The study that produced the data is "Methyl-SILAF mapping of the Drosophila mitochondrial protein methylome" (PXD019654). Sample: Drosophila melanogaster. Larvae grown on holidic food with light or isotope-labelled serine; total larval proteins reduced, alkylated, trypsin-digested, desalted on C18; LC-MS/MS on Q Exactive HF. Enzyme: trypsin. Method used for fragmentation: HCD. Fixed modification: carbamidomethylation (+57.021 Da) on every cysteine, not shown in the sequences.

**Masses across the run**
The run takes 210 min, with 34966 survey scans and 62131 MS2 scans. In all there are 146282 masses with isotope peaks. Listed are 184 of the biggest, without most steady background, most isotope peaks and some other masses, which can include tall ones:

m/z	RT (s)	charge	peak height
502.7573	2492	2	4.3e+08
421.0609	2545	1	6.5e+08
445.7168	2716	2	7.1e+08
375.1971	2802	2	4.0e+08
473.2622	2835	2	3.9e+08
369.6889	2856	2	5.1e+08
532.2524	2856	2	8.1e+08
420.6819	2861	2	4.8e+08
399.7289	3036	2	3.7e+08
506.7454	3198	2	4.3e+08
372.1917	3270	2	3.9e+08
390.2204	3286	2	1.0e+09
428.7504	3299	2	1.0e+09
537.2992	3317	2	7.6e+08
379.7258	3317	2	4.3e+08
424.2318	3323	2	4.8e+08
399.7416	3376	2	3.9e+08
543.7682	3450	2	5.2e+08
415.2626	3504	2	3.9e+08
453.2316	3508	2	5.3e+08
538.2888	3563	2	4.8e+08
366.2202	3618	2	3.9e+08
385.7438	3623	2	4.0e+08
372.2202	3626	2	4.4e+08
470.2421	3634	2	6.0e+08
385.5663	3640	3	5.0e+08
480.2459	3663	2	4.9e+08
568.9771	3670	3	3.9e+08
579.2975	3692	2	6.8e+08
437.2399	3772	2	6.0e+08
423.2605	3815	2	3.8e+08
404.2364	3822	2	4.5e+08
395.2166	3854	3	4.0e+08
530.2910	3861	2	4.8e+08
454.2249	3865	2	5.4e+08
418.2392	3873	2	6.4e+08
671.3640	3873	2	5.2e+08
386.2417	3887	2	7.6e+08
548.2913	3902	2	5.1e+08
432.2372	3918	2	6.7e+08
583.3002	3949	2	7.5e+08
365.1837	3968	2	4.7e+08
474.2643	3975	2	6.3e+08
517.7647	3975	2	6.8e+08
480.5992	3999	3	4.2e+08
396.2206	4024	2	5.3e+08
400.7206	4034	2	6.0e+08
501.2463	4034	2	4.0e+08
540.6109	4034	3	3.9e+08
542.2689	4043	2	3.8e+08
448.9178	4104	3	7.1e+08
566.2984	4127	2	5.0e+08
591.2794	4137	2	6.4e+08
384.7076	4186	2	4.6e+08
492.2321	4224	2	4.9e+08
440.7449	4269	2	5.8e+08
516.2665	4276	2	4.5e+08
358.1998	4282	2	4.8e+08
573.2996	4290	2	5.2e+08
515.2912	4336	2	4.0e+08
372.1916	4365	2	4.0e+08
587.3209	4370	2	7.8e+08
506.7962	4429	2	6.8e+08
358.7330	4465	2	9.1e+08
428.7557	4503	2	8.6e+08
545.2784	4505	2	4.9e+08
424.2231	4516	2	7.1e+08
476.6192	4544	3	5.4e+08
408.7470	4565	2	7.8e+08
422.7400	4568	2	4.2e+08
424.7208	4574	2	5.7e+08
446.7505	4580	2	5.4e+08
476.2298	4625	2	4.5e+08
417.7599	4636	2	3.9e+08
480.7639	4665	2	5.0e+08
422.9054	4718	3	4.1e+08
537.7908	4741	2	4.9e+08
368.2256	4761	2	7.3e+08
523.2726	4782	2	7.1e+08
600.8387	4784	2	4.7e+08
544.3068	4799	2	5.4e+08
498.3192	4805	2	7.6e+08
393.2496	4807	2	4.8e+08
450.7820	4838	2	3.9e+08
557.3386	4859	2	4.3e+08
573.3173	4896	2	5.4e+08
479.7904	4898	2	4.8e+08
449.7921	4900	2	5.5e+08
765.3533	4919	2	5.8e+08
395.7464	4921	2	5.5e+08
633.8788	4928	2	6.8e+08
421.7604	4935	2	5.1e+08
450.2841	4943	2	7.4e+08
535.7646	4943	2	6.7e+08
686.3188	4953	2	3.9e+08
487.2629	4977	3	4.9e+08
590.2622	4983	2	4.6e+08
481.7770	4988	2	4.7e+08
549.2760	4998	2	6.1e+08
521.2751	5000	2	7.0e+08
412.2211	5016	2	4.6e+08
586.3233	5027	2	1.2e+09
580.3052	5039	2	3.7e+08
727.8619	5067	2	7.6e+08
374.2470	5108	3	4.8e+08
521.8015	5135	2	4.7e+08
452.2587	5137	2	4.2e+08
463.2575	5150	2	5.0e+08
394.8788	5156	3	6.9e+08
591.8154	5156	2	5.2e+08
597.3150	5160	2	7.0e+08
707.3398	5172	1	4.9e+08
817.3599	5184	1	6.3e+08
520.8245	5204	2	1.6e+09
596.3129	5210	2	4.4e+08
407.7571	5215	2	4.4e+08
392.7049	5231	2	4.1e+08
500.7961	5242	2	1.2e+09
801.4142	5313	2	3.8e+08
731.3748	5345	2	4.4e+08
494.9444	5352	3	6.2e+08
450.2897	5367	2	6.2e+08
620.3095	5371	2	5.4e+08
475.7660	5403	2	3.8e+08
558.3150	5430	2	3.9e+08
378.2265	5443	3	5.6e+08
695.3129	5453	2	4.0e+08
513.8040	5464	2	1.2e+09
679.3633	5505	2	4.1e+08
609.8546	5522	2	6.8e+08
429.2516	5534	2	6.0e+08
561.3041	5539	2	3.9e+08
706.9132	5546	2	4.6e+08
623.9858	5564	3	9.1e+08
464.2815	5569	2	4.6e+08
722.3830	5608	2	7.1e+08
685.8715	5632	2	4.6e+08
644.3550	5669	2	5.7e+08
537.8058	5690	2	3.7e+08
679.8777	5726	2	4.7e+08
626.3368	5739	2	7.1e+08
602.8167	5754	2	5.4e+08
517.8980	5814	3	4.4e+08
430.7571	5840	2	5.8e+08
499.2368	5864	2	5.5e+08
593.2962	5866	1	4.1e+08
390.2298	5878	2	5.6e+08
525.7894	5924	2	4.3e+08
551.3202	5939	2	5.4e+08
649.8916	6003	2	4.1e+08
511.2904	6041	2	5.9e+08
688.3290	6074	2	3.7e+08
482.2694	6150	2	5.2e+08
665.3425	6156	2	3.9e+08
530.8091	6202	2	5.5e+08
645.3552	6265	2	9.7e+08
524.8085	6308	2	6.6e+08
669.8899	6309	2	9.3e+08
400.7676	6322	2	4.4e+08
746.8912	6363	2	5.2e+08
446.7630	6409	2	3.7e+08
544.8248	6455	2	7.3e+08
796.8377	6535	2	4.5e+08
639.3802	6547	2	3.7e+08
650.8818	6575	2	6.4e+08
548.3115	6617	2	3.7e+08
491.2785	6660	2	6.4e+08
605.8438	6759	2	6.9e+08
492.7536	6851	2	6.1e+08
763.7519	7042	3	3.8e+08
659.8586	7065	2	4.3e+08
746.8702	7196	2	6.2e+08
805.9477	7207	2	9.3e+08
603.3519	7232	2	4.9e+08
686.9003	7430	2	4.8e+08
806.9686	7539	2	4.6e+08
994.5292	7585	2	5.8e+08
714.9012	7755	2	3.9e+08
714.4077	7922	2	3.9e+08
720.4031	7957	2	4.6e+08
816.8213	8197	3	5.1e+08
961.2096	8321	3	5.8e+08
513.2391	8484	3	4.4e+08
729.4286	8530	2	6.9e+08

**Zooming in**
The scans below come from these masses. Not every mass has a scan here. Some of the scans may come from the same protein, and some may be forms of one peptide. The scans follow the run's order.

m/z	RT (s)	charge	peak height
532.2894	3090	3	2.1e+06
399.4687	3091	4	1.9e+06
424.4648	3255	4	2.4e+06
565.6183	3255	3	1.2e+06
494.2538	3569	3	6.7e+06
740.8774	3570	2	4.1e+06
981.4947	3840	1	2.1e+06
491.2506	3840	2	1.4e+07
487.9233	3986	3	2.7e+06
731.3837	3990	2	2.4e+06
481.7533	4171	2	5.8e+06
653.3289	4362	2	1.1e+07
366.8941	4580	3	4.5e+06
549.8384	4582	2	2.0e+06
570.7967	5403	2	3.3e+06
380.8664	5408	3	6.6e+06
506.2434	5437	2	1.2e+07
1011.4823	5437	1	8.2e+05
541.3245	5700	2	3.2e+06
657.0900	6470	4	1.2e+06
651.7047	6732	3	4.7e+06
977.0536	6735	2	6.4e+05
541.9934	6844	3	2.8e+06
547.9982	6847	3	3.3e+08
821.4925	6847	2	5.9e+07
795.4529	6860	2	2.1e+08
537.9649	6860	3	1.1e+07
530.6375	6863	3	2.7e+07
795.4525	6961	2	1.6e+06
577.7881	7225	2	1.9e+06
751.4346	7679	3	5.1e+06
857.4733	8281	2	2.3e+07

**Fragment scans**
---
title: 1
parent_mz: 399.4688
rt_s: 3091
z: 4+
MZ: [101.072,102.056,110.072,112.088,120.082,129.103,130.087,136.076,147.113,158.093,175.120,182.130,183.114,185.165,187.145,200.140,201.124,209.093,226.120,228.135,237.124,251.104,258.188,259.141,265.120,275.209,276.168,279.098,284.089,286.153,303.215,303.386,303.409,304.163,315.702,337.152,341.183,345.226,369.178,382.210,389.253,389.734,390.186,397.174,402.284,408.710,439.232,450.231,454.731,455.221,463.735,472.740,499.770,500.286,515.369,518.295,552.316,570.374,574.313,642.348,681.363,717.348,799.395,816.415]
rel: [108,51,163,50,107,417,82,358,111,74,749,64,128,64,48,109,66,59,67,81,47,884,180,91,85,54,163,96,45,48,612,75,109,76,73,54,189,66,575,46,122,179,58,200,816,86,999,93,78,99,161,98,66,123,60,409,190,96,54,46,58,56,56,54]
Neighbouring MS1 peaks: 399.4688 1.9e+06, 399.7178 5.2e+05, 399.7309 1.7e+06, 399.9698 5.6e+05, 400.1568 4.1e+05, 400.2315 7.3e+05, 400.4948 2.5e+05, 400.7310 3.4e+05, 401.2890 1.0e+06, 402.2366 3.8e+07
What each peak is: 101.07 a1, 110.07 imm(H), 112.09 imm(R-NH3), 136.08 imm(Y), 158.09 y1-NH3, 175.12 y1, 200.14 a2, 228.14 b2, 259.14 y2-NH3, 276.17 y2, 408.71 b7++, 439.23 y3, 463.74 b8-H2O++, 472.74 b8++, 552.32 y4, 574.31 b5-H2O, 799.40 b7-NH3, 816.42 b7
Potential peptides:
1. QVVQHHSQVIYTR (secure, 99%)
Protein: Small ribosomal subunit protein eS25 (RpS25, P48588)

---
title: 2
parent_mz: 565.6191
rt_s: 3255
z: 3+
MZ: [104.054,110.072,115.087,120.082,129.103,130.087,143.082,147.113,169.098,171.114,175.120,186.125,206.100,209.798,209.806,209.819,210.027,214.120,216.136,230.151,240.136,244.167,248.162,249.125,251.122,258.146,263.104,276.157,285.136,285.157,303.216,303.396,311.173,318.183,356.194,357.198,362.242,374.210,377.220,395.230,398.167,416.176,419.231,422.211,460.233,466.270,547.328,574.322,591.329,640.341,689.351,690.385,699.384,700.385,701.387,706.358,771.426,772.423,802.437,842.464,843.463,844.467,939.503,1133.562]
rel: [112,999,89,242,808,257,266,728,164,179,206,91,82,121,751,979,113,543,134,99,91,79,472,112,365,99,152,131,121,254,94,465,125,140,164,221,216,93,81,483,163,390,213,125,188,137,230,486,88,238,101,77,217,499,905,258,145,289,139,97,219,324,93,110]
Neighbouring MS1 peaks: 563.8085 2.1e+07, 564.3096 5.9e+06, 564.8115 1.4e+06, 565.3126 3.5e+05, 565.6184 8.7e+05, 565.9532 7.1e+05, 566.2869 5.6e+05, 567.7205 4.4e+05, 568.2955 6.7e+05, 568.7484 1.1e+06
What each peak is: 104.05 imm(M), 110.07 imm(H), 120.08 imm(F), 129.10 y1-H2O, 130.09 y1-NH3, 147.11 y1, 251.12 a2, 362.24 y3, 398.17 b3-H2O, 416.18 b3, 574.32 y5, 591.33 internal PDKHL, 640.34 y11++, 689.35 y6, 706.36 internal PDKHLD, 802.44 y7, 939.50 y8
Potential peptides:
1. MFHPDKHLDPDSKK (secure, 99%)
Protein: LD27406p (Dmel\CG8531, Q7K0W1)

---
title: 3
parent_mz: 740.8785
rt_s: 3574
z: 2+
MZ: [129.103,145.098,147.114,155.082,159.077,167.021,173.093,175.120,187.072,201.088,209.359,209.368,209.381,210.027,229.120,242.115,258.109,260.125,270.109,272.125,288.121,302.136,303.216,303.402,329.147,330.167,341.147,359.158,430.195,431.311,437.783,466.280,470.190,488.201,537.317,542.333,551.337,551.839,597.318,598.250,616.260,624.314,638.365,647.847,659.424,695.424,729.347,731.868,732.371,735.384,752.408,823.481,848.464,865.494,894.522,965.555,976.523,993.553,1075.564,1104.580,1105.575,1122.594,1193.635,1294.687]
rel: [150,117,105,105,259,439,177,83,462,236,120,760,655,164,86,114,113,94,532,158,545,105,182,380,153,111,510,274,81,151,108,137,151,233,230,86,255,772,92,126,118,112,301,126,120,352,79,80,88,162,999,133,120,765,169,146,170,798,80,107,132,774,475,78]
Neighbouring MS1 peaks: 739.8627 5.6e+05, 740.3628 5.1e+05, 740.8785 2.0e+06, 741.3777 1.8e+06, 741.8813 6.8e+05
What each peak is: 129.10 y1-H2O, 145.10 internal AT-CO, 147.11 y1, 155.08 internal AT-H2O, 159.08 a2, 173.09 internal AT, 187.07 b2, 201.09 internal AE, 258.11 internal EQ, 260.13 a3, 270.11 b3-H2O, 288.12 b3, 302.14 internal TAE, 303.22 y2, 329.15 internal AEQ, 341.15 b4-H2O, 359.16 b4, 430.20 internal TAEQ, 466.28 y3, 470.19 b5-H2O, 488.20 b5, 537.32 y4, 597.32 y10++, 598.25 b6-H2O, 616.26 b6, 638.37 y5, 647.85 y11++, 729.35 b7, 731.87 precursor-H2O++, 732.37 precursor-NH3++, 735.38 y6-NH3, 752.41 y6, 848.46 y7-NH3, 865.49 y7, 976.52 y8-NH3, 993.55 y8, 1104.58 y9-H2O, 1105.58 y9-NH3, 1122.59 y9, 1193.64 y10, 1294.69 y11
Potential peptides:
1. DATAEQINTAYRK (secure, 99%)
Protein: LD27406p (Dmel\CG8531, Q7K0W1)
Probable second peptide in the scan: ETGSAAAAQPVAPVGR, charge 2, m/z 741.39; its peaks: 175.12 y1, 695.42 y7, 823.48 y8, 894.52 y9, 965.56 y10

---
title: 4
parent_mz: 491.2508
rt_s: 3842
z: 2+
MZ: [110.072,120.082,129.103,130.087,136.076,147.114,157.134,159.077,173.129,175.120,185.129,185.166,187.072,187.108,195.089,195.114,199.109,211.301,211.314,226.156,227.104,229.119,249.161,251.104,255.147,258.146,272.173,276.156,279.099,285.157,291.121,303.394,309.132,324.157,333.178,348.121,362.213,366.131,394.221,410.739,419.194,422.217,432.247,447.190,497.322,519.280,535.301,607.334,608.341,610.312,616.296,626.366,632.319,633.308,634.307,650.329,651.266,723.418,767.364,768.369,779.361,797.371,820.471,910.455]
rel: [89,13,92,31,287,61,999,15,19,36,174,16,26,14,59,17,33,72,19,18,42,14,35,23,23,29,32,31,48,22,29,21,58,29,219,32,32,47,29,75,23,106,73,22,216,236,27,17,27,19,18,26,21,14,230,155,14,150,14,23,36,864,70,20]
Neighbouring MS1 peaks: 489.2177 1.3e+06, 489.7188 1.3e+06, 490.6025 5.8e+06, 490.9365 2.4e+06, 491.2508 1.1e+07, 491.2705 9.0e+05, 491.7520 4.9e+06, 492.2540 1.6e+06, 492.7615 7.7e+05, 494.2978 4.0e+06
What each peak is: 129.10 y1-H2O, 130.09 y1-NH3, 136.08 imm(Y), 147.11 y1, 157.13 a2, 159.08 internal GE-CO, 185.13 b2, 187.07 internal GE, 187.11 internal SV, 251.10 internal YD-CO, 258.15 y2-H2O, 276.16 y2, 279.10 internal YD, 333.18 y3, 348.12 internal YDS-H2O, 366.13 internal YDS, 432.25 y4, 519.28 y5, 616.30 y6-H2O, 634.31 y6, 779.36 y7-H2O, 797.37 y7, 910.46 y8
Potential peptides:
1. AIYDSVGEK (secure, 99%)
Protein: LD27406p (Dmel\CG8531, Q7K0W1)
Probable second peptide in the scan: HGNLIDPPEPKPR, charge 3, m/z 490.60; its peaks: 175.12 y1, 195.09 b2, 272.17 y2, 309.13 b3, 422.22 b4, 497.32 y4, 535.30 b5, 626.37 y5, 650.33 b6, 723.42 y6, 820.47 y7

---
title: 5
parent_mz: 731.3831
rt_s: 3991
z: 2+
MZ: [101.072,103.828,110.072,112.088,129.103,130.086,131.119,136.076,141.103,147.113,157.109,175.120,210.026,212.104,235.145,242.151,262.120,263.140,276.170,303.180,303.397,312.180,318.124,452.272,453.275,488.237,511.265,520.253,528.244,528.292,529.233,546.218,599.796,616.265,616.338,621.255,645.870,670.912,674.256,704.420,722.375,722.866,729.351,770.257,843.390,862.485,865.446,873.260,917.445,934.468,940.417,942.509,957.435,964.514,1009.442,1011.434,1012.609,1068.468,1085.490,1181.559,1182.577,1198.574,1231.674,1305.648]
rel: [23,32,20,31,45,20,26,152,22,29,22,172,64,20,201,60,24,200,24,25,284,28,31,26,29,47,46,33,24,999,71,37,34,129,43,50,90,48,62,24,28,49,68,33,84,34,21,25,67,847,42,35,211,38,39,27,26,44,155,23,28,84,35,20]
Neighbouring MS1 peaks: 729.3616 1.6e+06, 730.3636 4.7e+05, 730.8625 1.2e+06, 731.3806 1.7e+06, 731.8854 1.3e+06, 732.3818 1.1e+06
What each peak is: 101.07 imm(Q), 112.09 imm(R-NH3), 136.08 imm(Y), 157.11 y1-H2O, 175.12 y1, 303.18 y2, 511.27 y4-NH3, 520.25 b4, 528.29 y4, 722.38 precursor-H2O++, 722.87 precursor-NH3++, 917.45 b8-NH3, 934.47 b8, 942.51 y8, 1305.65 y11
Potential peptides:
1. RAYEVLSDPQQR (probable, 90%)
Protein: LD27406p (Dmel\CG8531, Q7K0W1)
Probable second peptide in the scan: YVIQNNLSGCHR, charge 2, m/z 730.86; its peaks: 263.14 b2, 312.18 y2, 529.23 y4, 616.27 y5, 729.35 y6, 843.39 y7, 957.44 y8, 1085.49 y9, 1198.57 y10

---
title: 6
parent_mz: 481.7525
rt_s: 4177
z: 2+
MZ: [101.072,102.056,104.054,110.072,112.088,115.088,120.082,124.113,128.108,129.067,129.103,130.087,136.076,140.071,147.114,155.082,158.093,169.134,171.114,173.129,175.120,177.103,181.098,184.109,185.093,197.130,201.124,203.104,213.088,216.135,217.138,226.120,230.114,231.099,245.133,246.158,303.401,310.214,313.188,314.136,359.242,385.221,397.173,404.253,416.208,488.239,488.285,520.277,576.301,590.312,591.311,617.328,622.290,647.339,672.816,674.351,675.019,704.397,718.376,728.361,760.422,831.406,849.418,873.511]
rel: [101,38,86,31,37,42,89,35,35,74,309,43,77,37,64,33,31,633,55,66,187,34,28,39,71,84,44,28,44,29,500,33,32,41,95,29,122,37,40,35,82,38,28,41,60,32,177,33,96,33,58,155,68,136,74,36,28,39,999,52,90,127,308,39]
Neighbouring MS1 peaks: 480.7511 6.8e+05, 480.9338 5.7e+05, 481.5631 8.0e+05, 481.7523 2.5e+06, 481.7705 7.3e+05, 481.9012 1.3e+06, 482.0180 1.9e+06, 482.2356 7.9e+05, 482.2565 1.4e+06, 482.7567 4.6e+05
What each peak is: 102.06 imm(E), 104.05 imm(M), 112.09 imm(R-NH3), 158.09 y1-NH3, 175.12 y1, 203.10 internal TE-CO, 213.09 internal TE-H2O, 217.14 a2, 231.10 internal TE, 245.13 b2, 246.16 y2, 359.24 y3, 416.21 y7-H2O++, 488.29 y4, 617.33 y5, 718.38 y6, 831.41 y7-H2O, 849.42 y7
Potential peptides:
1. IMTEELAR (secure, 99%)
Protein: LD27406p (Dmel\CG8531, Q7K0W1)

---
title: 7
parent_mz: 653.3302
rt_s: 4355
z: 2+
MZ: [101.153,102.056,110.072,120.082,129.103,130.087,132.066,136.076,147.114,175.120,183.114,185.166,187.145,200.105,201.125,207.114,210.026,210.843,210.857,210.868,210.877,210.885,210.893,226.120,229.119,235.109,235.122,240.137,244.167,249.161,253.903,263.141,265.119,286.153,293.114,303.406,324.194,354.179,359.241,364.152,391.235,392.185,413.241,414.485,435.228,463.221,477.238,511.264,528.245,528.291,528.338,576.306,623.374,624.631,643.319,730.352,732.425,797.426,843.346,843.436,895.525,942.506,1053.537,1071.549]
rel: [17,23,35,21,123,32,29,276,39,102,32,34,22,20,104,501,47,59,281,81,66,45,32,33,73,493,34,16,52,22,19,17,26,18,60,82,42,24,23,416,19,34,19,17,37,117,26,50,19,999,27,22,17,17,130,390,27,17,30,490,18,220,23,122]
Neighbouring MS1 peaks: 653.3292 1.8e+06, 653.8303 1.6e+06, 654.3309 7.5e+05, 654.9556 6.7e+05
Relative to scan 5, this peptide measures about 156.11 Da lighter. The peaks in common include scan 5's y1, y4 and y8. Shifted by that mass: that scan's b4 to 364.15 (b3 here).
What each peak is: 102.06 imm(E), 136.08 imm(Y), 175.12 y1, 183.11 internal LS-H2O, 201.13 internal LS, 207.11 a2, 226.12 internal PQ, 229.12 internal EV, 235.11 b2, 265.12 internal YE-CO, 286.15 y2-NH3, 293.11 internal YE, 354.18 internal PQQ, 364.15 b3, 392.19 internal YEV, 435.23 a4, 463.22 b4, 511.26 y4-NH3, 528.29 y4, 576.31 b5, 643.32 y5, 730.35 y6, 843.44 y7, 942.51 y8, 1053.54 y9-H2O, 1071.55 y9
Potential peptides:
1. AYEVLSDPQQR (secure, 99%)
Protein: LD27406p (Dmel\CG8531, Q7K0W1)

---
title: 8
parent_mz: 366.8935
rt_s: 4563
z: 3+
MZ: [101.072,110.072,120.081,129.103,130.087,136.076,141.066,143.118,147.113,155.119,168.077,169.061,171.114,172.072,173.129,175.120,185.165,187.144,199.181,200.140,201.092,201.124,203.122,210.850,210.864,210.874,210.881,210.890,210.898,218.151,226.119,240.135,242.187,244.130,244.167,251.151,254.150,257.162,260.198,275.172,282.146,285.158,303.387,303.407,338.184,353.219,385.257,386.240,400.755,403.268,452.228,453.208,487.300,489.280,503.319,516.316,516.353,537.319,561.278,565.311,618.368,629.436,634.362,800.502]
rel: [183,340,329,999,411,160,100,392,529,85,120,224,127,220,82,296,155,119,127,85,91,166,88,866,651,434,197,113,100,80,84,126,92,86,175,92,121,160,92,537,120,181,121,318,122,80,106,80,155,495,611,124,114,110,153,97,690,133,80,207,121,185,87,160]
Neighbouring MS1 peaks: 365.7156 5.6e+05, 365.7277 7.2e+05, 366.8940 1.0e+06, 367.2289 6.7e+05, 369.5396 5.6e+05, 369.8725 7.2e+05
What each peak is: 101.07 a1, 129.10 y1-H2O, 130.09 y1-NH3, 147.11 y1, 168.08 b2-H2O, 169.06 b2-NH3, 200.14 y2-H2O, 201.12 y2-NH3, 218.15 y2, 257.16 y3-H2O, 275.17 y3, 282.15 b3-NH3, 285.16 internal LGN, 338.18 b4-H2O, 385.26 y4-H2O, 386.24 y4-NH3, 400.76 y8++, 403.27 y4, 452.23 b5-H2O, 453.21 b5-NH3, 516.35 y5, 565.31 b6-H2O, 629.44 y6, 800.50 y8
Potential peptides:
1. QGLGNIIKGAK (secure, 99%)
Protein: ATP synthase subunit g (ATPsynG, Q9VKM3)

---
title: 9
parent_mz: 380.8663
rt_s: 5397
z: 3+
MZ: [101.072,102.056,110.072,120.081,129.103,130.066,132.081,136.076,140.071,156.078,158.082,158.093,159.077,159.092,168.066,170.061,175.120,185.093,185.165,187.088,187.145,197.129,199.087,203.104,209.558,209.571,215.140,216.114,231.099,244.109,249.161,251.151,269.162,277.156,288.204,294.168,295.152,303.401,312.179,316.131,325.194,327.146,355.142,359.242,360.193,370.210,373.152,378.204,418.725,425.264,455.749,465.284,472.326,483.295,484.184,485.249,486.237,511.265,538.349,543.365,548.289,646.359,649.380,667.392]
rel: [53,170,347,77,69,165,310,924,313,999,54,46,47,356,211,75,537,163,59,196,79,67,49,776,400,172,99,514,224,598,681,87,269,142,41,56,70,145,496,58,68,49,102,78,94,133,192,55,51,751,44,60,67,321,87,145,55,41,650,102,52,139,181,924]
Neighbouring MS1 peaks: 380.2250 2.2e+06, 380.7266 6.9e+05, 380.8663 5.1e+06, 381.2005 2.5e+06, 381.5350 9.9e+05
What each peak is: 102.06 imm(E), 110.07 imm(H), 158.09 y1-NH3, 159.09 imm(W), 175.12 y1, 203.10 a2, 231.10 b2, 294.17 y2-H2O, 295.15 y2-NH3, 312.18 y2, 325.19 y5-H2O++, 355.14 internal EGW-H2O, 373.15 internal EGW, 418.73 y6-NH3++, 425.26 y3, 455.75 y7++, 486.24 internal GWEI, 511.27 y8-H2O++, 538.35 y4, 649.38 y5-H2O, 667.39 y5
Potential peptides:
1. TEGWEILHR (secure, 99%)
Protein: LD27406p (Dmel\CG8531, Q7K0W1)

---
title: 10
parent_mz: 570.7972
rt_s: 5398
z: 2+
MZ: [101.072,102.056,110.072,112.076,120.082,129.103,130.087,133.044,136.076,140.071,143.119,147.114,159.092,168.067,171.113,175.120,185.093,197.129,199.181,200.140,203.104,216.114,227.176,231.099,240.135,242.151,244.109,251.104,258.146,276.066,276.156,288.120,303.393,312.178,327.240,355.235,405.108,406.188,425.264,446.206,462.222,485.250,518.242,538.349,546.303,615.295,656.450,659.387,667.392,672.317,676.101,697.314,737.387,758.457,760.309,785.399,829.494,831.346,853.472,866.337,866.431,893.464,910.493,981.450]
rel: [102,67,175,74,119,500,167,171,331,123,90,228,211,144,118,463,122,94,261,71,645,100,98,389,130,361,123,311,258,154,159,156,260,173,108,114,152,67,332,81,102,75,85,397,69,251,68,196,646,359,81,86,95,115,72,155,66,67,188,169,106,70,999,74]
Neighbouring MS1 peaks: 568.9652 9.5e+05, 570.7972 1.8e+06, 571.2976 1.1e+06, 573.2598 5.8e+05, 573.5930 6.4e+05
The same neutral mass as scan 9, in a different charge state and at about the same time. Recurring here: scan 9's b2, y1, y2, y3, y4 and y5.
What each peak is: 102.06 imm(E), 110.07 imm(H), 159.09 imm(W), 175.12 y1, 203.10 a2, 231.10 b2, 288.12 b3, 312.18 y2, 425.26 y3, 538.35 y4, 667.39 y5, 853.47 y6, 893.46 y7-NH3, 910.49 y7
Potential peptides:
1. TEGWEILHR (secure, 99%)
Protein: LD27406p (Dmel\CG8531, Q7K0W1)

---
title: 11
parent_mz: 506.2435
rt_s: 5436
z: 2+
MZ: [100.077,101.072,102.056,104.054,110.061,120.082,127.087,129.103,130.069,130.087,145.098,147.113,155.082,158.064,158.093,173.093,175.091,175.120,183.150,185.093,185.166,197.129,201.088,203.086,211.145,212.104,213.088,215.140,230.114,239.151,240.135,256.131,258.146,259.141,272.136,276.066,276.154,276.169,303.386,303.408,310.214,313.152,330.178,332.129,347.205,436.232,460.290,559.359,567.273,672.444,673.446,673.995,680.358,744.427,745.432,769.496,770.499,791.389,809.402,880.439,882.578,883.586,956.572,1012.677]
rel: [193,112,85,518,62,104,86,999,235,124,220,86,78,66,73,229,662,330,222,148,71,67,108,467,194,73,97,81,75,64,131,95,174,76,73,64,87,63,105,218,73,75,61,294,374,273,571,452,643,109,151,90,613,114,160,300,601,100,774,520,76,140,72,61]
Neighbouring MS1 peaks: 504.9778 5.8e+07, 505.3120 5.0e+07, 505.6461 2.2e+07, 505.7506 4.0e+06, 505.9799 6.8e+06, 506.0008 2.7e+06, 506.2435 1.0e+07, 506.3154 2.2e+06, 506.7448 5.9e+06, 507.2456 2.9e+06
What each peak is: 102.06 imm(E), 104.05 imm(M), 120.08 imm(F), 158.09 y1-NH3, 175.09 a2, 175.12 y1, 203.09 b2, 272.14 y2-NH3, 332.13 b3, 436.23 y3, 567.27 y4, 680.36 y5, 791.39 y6-H2O, 809.40 y6, 880.44 y7
Potential peptides:
1. MAEIMFNR (secure, 99%)
Protein: LD27406p (Dmel\CG8531, Q7K0W1)
Probable second peptide in the scan: ATTTQKLPLVIATR, charge 3, m/z 504.98; its peaks: 173.09 b2, 276.17 y2, 347.21 y3, 460.29 y4, 559.36 y5, 672.44 y6, 744.43 b7, 769.50 y7, 882.58 y8

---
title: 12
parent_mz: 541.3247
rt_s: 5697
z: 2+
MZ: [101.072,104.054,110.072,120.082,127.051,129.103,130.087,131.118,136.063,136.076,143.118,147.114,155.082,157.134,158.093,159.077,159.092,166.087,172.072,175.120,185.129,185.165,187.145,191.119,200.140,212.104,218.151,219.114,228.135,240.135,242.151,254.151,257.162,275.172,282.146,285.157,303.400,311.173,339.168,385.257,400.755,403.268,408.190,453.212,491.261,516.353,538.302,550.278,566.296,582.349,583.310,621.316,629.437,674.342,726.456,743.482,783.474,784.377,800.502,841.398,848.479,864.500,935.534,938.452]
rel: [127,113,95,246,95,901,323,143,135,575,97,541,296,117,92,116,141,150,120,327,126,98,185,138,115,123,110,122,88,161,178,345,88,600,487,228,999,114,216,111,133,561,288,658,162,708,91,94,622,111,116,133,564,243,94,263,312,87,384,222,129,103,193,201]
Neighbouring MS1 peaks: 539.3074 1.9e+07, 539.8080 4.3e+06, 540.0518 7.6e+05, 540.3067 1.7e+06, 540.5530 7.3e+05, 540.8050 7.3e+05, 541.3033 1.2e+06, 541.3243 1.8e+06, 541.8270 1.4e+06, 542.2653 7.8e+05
Against scan 8, this peptide measures about 17.02 Da lighter. Shared peaks include that scan's y1, y2, y3, y4, y5, y6, y8 and y8++.
What each peak is: 101.07 imm(Q), 129.10 y1-H2O, 130.09 y1-NH3, 147.11 y1, 172.07 internal GN, 200.14 y2-H2O, 218.15 y2, 228.14 internal NI, 254.15 a3, 257.16 y3-H2O, 275.17 y3, 282.15 b3, 285.16 internal LGN, 311.17 a4, 339.17 b4, 385.26 y4-H2O, 400.76 y8++, 403.27 y4, 453.21 b5, 516.35 y5, 538.30 a6, 566.30 b6, 629.44 y6, 726.46 y7-NH3, 743.48 y7, 783.47 y8-NH3, 800.50 y8, 864.50 b9, 935.53 b10
Potential peptides:
1. (-17.03)-QGLGNIIKGAK (secure, 99%)
Protein: ATP synthase subunit g (ATPsynG, Q9VKM3)

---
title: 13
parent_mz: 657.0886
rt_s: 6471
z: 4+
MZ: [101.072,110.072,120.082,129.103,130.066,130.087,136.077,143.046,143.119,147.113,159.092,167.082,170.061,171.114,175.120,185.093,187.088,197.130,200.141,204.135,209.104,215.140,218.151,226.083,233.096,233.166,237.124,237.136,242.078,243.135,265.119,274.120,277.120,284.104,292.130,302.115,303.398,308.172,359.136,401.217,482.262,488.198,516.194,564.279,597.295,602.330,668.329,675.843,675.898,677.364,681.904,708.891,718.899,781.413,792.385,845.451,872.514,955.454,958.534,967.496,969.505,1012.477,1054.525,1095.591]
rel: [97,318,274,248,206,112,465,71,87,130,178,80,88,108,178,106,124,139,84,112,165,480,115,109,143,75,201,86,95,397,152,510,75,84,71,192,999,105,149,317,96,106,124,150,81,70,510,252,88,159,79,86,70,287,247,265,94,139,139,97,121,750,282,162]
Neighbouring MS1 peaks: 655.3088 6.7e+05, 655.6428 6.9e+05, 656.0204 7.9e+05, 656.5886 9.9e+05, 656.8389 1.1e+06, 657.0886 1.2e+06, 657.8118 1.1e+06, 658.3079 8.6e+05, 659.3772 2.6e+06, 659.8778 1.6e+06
What each peak is: 101.07 imm(Q), 110.07 imm(H), 120.08 imm(F), 136.08 imm(Y), 175.12 y1, 215.14 a2, 243.14 b2, 602.33 y5, 718.90 y12++, 845.45 y7, 958.53 y8, 1095.59 y9
Potential peptides:
1. IEYTYQNQFEVIHIKDNEALR via the M+2 peak (probable, 85%)
Protein: LD27406p (Dmel\CG8531, Q7K0W1)

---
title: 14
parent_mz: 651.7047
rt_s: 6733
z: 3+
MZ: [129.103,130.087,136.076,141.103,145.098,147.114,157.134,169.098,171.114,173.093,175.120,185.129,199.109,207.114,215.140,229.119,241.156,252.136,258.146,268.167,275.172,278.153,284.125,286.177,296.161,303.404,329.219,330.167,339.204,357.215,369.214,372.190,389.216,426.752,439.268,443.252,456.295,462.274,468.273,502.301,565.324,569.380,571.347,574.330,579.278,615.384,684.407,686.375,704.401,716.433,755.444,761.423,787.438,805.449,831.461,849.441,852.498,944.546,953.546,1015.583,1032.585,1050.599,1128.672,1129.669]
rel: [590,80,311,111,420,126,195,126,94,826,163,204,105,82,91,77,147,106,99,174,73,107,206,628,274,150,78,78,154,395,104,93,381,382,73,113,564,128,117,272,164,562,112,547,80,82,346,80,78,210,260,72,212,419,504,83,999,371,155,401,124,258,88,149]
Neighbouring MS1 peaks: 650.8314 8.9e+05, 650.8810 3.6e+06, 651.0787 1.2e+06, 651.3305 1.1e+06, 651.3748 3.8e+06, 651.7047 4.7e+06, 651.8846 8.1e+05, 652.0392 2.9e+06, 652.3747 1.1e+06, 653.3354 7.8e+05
What each peak is: 136.08 imm(Y), 141.10 internal PA-CO, 157.13 internal AI-CO, 169.10 internal PA, 171.11 internal TP-CO, 175.12 y1, 185.13 internal AI, 199.11 internal TP, 207.11 a2, 215.14 internal LT, 229.12 internal VE, 284.13 internal PAD, 296.16 b5++, 339.20 internal KVE-H2O, 357.22 internal KVE, 426.75 y8++, 439.27 y4-NH3, 443.25 internal VELT, 456.30 y4, 462.27 b4, 468.27 y9-H2O++, 565.32 y11-H2O++, 569.38 y5, 574.33 y11++, 579.28 internal PPTPAD, 684.41 y6, 704.40 b6, 755.44 y7, 787.44 b7-H2O, 805.45 b7, 852.50 y8, 953.55 y9, 1032.59 y10-H2O, 1050.60 y10
Potential peptides:
1. YAKVELTPPTPADIPAIR via the M+1 peak (secure, 99%)
Protein: ATP synthase subunit g (ATPsynG, Q9VKM3)

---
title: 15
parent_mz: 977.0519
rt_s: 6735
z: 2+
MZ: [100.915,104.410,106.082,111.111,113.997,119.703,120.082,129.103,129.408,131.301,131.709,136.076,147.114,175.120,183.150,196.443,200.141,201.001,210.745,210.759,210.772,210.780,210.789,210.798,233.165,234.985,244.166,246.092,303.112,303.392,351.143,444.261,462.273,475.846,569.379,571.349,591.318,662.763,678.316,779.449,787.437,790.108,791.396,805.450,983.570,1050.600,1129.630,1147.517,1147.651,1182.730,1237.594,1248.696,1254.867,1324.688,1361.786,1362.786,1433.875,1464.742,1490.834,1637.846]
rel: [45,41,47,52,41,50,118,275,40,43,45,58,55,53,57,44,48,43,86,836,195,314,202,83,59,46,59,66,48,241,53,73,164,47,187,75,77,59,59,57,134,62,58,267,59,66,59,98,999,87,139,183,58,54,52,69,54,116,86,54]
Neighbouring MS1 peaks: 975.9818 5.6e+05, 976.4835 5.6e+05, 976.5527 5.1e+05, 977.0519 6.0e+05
What each peak is: 136.08 imm(Y), 175.12 y1, 444.26 b4-H2O, 462.27 b4, 569.38 y5, 591.32 b5, 787.44 b7-H2O, 805.45 b7, 1050.60 y10, 1147.65 y11, 1248.70 y12, 1361.79 y13, 1362.79 y13 isotope, 1490.83 y14
Potential peptides:
1. YAKVELTPPTPADIPAIR via the M+1 peak (probable, 90%)
Protein: ATP synthase subunit g (ATPsynG, Q9VKM3)

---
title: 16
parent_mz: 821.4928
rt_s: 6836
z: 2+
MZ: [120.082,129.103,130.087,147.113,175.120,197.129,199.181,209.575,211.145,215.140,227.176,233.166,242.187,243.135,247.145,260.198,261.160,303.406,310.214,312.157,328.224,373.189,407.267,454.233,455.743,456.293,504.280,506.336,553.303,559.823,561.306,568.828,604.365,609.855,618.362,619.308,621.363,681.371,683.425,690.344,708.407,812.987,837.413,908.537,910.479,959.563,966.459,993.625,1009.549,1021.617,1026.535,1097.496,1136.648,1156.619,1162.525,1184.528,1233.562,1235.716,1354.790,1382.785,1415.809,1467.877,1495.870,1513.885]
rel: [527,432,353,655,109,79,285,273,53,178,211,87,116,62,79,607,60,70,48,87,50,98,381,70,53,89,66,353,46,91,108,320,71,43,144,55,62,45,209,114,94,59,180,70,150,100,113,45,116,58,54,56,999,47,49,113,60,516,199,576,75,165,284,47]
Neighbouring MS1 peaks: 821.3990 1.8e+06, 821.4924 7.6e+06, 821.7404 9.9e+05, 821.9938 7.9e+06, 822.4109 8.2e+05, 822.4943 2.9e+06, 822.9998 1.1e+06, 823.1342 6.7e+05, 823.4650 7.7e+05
What each peak is: 120.08 imm(F), 129.10 y1-H2O, 130.09 y1-NH3, 147.11 y1, 197.13 internal LT-H2O, 199.18 a2, 215.14 internal LT, 227.18 b2, 233.17 internal FL-CO, 242.19 y2-H2O, 247.15 internal VF, 260.20 y2, 261.16 internal FL, 310.21 b3-H2O, 328.22 b3, 407.27 y3, 454.23 internal PQLD, 506.34 y4, 553.30 internal PQLDV, 559.82 b10-H2O++, 568.83 b10++, 618.36 b11++, 621.36 y5, 683.43 b6, 708.41 y12++, 908.54 b8, 959.56 y8, 993.63 a9, 1021.62 b9, 1136.65 b10, 1235.72 b11, 1354.79 a12, 1382.79 b12, 1415.81 y12, 1467.88 a13, 1495.87 b13
Potential peptides:
1. LLTQARPQLDVFLK (secure, 99%)
Protein: ATP synthase subunit g (ATPsynG, Q9VKM3)

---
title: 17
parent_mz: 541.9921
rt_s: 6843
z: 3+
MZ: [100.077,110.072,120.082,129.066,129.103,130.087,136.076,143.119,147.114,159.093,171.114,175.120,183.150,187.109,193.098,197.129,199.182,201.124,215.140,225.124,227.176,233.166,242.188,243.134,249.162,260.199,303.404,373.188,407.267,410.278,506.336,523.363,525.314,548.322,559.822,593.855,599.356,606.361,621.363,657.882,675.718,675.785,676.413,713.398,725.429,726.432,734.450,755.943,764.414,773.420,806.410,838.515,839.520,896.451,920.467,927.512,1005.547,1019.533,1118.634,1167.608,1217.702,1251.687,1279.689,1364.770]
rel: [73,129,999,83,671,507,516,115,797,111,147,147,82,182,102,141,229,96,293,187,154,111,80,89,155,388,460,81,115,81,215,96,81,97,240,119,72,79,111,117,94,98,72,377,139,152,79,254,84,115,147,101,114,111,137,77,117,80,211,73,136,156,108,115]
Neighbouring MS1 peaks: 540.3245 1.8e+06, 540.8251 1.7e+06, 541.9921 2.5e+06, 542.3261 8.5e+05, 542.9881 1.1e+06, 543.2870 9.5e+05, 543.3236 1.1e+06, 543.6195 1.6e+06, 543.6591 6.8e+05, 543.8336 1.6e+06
Compared with scan 16, the neutral mass is about 18.02 Da lighter. Recurring here: that scan's b2, y1, y2, y3, y4 and y5. Shifted by that mass, divided by the ion's charge: that scan's b10 to 1118.63, b10++ to 559.82, b11 to 1217.70, b12 to 1364.77.
What each peak is: 120.08 imm(F), 129.10 y1-H2O, 130.09 y1-NH3, 147.11 y1, 197.13 internal LT(-18.01), 199.18 a2, 227.18 b2, 242.19 y2-H2O, 260.20 y2, 407.27 y3, 506.34 y4, 559.82 b10++, 593.86 y10++, 621.36 y5, 657.88 y11++, 734.45 y6, 755.94 y13++, 1118.63 b10, 1217.70 b11, 1364.77 b12
Potential peptides:
1. LLT(-18.01)QARPQLDVFLK (probable, 90%)
Protein: ATP synthase subunit g (ATPsynG, Q9VKM3)

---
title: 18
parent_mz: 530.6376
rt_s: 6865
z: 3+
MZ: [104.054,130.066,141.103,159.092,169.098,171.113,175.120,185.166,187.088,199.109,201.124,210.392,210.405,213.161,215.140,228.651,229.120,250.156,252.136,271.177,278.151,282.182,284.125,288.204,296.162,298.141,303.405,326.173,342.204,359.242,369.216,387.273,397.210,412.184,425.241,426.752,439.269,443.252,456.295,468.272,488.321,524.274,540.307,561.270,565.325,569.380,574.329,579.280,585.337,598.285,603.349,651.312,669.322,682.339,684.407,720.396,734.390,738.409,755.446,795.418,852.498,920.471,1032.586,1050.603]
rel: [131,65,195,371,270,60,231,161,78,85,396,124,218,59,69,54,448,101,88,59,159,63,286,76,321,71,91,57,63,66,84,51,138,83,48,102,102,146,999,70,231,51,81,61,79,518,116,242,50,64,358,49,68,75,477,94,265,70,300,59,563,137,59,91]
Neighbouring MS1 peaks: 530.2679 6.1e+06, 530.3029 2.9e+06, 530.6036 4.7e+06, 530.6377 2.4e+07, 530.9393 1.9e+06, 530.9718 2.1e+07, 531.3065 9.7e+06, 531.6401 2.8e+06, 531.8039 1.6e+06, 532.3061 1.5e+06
What each peak is: 141.10 internal PA-CO, 169.10 internal PA, 171.11 internal TP-CO, 175.12 y1, 199.11 internal TP, 201.12 a2, 215.14 internal LT, 228.65 y4++, 229.12 b2, 271.18 y2-NH3, 278.15 internal TPP-H2O, 282.18 internal IPA, 284.13 internal PAD, 288.20 y2, 296.16 internal TPP, 326.17 internal DIP, 342.20 b3, 359.24 y3, 397.21 internal TPPT, 425.24 b4-H2O, 426.75 y8++, 439.27 y4-NH3, 443.25 b4, 456.30 y4, 468.27 y9-H2O++, 540.31 b5, 565.33 y11-H2O++, 569.38 y5, 574.33 y11++, 579.28 internal PPTPAD, 684.41 y6, 720.40 b7-H2O, 738.41 b7, 755.45 y7, 852.50 y8, 1032.59 y10-H2O, 1050.60 y10
Potential peptides:
1. VELTPPTPADIPAIR (secure, 99%)
Protein: ATP synthase subunit g (ATPsynG, Q9VKM3)

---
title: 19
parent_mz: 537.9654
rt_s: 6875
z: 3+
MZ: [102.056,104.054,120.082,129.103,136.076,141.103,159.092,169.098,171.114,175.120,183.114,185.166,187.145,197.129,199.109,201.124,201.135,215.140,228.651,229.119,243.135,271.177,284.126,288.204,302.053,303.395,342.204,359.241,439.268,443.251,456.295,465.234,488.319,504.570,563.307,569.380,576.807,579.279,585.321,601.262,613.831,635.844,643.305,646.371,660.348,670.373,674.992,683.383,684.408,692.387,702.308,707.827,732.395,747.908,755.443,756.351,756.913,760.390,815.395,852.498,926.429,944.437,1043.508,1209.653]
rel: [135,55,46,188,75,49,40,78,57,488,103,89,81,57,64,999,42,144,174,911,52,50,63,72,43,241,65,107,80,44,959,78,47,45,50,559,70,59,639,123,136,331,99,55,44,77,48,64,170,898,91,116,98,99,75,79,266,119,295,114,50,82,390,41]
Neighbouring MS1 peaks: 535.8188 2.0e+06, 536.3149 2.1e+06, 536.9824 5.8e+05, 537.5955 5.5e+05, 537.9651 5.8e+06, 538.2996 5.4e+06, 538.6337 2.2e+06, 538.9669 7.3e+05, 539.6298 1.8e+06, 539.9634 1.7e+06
What each peak is: none
Potential peptides: unassigned

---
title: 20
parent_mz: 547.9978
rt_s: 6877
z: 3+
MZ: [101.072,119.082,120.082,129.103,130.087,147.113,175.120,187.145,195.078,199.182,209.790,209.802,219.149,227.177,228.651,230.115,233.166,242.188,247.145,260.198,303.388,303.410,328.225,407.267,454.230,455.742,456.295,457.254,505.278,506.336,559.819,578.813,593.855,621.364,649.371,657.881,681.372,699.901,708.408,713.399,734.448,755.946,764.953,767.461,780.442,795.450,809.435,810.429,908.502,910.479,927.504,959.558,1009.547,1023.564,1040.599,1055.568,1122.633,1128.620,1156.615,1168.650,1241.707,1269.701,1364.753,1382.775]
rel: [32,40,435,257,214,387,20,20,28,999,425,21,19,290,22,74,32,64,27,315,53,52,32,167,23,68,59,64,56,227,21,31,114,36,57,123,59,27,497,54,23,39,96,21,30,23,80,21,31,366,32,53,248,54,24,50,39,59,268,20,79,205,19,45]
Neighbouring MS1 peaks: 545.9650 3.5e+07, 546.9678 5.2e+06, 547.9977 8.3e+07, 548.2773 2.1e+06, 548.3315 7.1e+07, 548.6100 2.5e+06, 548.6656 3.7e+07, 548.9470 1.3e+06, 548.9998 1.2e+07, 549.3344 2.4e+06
The same neutral mass as scan 16, at another charge. Shared peaks include scan 16's b12, y1, y2, y3, y4, y5, y8 and y12++.
What each peak is: 101.07 imm(Q), 120.08 imm(F), 129.10 y1-H2O, 130.09 y1-NH3, 147.11 y1, 199.18 a2, 219.15 internal VF-CO, 227.18 b2, 230.12 internal TQ, 242.19 y2-H2O, 247.15 internal VF, 260.20 y2, 328.23 b3, 407.27 y3, 454.23 internal PQLD, 457.25 internal TQAR, 506.34 y4, 559.82 b10-H2O++, 593.86 y10++, 621.36 y5, 649.37 y11-NH3++, 657.88 y11++, 708.41 y12++, 734.45 y6, 755.95 y13-H2O++, 764.95 y13++, 959.56 y8, 1382.78 b12
Potential peptides:
1. LLTQARPQLDVFLK (secure, 99%)
Protein: ATP synthase subunit g (ATPsynG, Q9VKM3)

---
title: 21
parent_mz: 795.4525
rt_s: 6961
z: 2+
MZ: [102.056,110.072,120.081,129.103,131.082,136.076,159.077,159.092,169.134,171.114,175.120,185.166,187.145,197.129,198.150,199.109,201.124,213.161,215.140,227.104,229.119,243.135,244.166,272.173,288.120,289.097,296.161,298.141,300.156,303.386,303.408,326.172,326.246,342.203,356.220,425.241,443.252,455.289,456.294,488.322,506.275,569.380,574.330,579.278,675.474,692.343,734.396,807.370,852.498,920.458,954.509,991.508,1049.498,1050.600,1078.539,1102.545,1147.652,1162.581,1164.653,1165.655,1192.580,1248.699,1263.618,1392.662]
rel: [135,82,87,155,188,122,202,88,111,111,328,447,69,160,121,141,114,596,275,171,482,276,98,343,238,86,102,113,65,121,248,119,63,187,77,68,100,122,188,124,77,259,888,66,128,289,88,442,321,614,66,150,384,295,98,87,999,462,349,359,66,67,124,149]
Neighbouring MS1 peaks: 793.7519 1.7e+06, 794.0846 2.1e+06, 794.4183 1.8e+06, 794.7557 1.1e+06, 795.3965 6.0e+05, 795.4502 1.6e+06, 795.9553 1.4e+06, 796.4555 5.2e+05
The same neutral mass as scan 18, in a different charge state, but 2 min later. Shared peaks include that scan's b3, b4, y1, y4, y5, y8, y10 and y11++.
What each peak is: 102.06 imm(E), 175.12 y1, 201.12 a2, 229.12 b2, 296.16 internal TPP, 300.16 internal ADI, 326.17 internal DIP, 342.20 b3, 425.24 b4-H2O, 443.25 b4, 456.29 y4, 569.38 y5, 574.33 y11++, 579.28 internal PPTPAD, 852.50 y8, 1050.60 y10, 1147.65 y11, 1248.70 y12
Potential peptides:
1. VELTPPTPADIPAIR (secure, 99%)
Protein: ATP synthase subunit g (ATPsynG, Q9VKM3)

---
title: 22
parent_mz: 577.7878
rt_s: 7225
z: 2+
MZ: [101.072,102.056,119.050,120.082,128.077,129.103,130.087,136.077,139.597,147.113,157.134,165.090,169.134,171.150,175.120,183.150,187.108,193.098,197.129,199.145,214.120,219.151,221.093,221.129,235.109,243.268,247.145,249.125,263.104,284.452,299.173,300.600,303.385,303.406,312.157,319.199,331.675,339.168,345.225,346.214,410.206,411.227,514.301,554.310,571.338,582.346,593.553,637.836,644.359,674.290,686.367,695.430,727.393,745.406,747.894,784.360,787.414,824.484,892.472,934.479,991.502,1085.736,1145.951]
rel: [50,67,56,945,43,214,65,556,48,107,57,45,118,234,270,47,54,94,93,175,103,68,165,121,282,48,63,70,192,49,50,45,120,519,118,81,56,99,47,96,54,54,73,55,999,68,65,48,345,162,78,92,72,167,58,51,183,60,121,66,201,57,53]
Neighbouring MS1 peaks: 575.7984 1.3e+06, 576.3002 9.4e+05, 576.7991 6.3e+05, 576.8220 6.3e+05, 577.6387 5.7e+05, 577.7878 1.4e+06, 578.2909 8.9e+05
What each peak is: 120.08 imm(F), 136.08 imm(Y), 175.12 y1, 193.10 a2, 221.09 b2, 221.13 internal FT-CO, 249.13 internal FT, 554.31 y4-NH3, 571.34 y4, 686.37 y5, 787.41 y6, 934.48 y7, 991.50 y8
Potential peptides:
1. YGFTDPWLR (secure, 99%)
Protein: 4'-phosphopantetheine phosphatase (CG5828, Q8MRA2)

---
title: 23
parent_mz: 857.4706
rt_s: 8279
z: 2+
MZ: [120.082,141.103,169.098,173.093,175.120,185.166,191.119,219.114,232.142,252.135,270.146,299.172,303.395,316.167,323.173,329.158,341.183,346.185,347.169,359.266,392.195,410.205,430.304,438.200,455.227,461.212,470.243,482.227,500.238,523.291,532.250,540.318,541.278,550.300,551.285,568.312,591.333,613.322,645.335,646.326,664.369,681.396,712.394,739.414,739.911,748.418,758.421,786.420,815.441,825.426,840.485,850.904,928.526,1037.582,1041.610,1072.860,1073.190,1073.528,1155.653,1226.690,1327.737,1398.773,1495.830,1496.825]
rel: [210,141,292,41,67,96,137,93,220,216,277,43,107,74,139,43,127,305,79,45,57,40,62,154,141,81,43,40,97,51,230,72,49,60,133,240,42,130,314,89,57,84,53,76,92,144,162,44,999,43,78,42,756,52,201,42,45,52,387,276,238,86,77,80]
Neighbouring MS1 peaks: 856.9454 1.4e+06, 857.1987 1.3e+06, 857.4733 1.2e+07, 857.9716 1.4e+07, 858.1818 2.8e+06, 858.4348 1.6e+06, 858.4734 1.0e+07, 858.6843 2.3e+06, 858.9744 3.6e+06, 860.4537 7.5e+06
What each peak is: 120.08 imm(F), 141.10 internal AP-CO, 169.10 internal AP, 173.09 internal AT, 175.12 y1, 191.12 a2, 219.11 b2, 232.14 y2, 252.14 internal PAT-H2O, 270.15 internal PAT, 299.17 internal ANL, 316.17 b3, 329.16 y3-NH3, 341.18 internal APAT, 346.19 y3, 455.23 internal PATAN, 461.21 y4, 470.24 b5-H2O, 532.25 y5, 541.28 b6-H2O, 568.31 internal PATANL, 645.34 y6, 664.37 y13++, 739.41 y15-H2O++, 739.91 y15-NH3++, 748.42 y15++, 758.42 y7, 786.42 b8, 815.44 y8, 928.53 y9, 1041.61 y10, 1155.65 y11, 1226.69 y12, 1327.74 y13, 1398.77 y14, 1495.83 y15, 1496.83 y15 isotope
Potential peptides:
1. FAPATANLLGLLADNGR (favoured, 75%)

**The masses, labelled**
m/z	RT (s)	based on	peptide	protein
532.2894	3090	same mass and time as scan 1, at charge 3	QVVQHHSQVIYTR	RpS25
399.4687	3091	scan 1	QVVQHHSQVIYTR	RpS25
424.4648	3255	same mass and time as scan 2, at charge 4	MFHPDKHLDPDSKK	LD27406p (Q7K0W1)
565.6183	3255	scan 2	MFHPDKHLDPDSKK	LD27406p (Q7K0W1)
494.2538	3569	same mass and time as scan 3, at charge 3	DATAEQINTAYRK	LD27406p (Q7K0W1)
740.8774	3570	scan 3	DATAEQINTAYRK	LD27406p (Q7K0W1)
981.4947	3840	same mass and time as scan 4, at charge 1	AIYDSVGEK	LD27406p (Q7K0W1)
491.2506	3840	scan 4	AIYDSVGEK	LD27406p (Q7K0W1)
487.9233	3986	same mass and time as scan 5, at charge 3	RAYEVLSDPQQR	LD27406p (Q7K0W1)
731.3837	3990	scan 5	RAYEVLSDPQQR	LD27406p (Q7K0W1)
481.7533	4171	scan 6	IMTEELAR	LD27406p (Q7K0W1)
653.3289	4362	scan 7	AYEVLSDPQQR	LD27406p (Q7K0W1)
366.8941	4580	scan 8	QGLGNIIKGAK	ATPsynG
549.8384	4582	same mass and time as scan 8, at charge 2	QGLGNIIKGAK	ATPsynG
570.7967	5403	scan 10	TEGWEILHR	LD27406p (Q7K0W1)
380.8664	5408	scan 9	TEGWEILHR	LD27406p (Q7K0W1)
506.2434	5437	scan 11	MAEIMFNR	LD27406p (Q7K0W1)
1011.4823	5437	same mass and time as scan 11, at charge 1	MAEIMFNR	LD27406p (Q7K0W1)
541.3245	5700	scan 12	(-17.03)-QGLGNIIKGAK	ATPsynG
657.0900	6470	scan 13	IEYTYQNQFEVIHIKDNEALR via the M+2 peak	LD27406p (Q7K0W1)
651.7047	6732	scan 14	YAKVELTPPTPADIPAIR via the M+1 peak	ATPsynG
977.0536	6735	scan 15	YAKVELTPPTPADIPAIR via the M+1 peak	ATPsynG
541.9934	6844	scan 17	LLT(-18.01)QARPQLDVFLK	ATPsynG
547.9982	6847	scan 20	LLTQARPQLDVFLK	ATPsynG
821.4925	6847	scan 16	LLTQARPQLDVFLK	ATPsynG
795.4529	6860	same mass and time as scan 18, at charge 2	VELTPPTPADIPAIR	ATPsynG
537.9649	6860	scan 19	unknown	-
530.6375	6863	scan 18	VELTPPTPADIPAIR	ATPsynG
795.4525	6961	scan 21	VELTPPTPADIPAIR	ATPsynG
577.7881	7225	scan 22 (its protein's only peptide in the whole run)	YGFTDPWLR	4'-phosphopantetheine phosphatase (Q8MRA2) (rests on one peptide)
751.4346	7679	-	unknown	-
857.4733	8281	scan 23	FAPATANLLGLLADNGR (uncertain)	-

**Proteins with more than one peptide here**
- Scans 2, 3, 4, 5, 6, 7, 9, 10, 11 and 13: 9 peptides of LD27406p (Dmel\CG8531, Q7K0W1). These scans cover residues 25-37, 41-62, 65-85, 89-97, 442-449 and 516-536 of its 545 residues.
- Scans 8, 12, 14, 15, 16, 17, 18, 20 and 21: 4 peptides of ATP synthase subunit g (ATPsynG, Q9VKM3). These scans cover residues 15-57 of its 99 residues.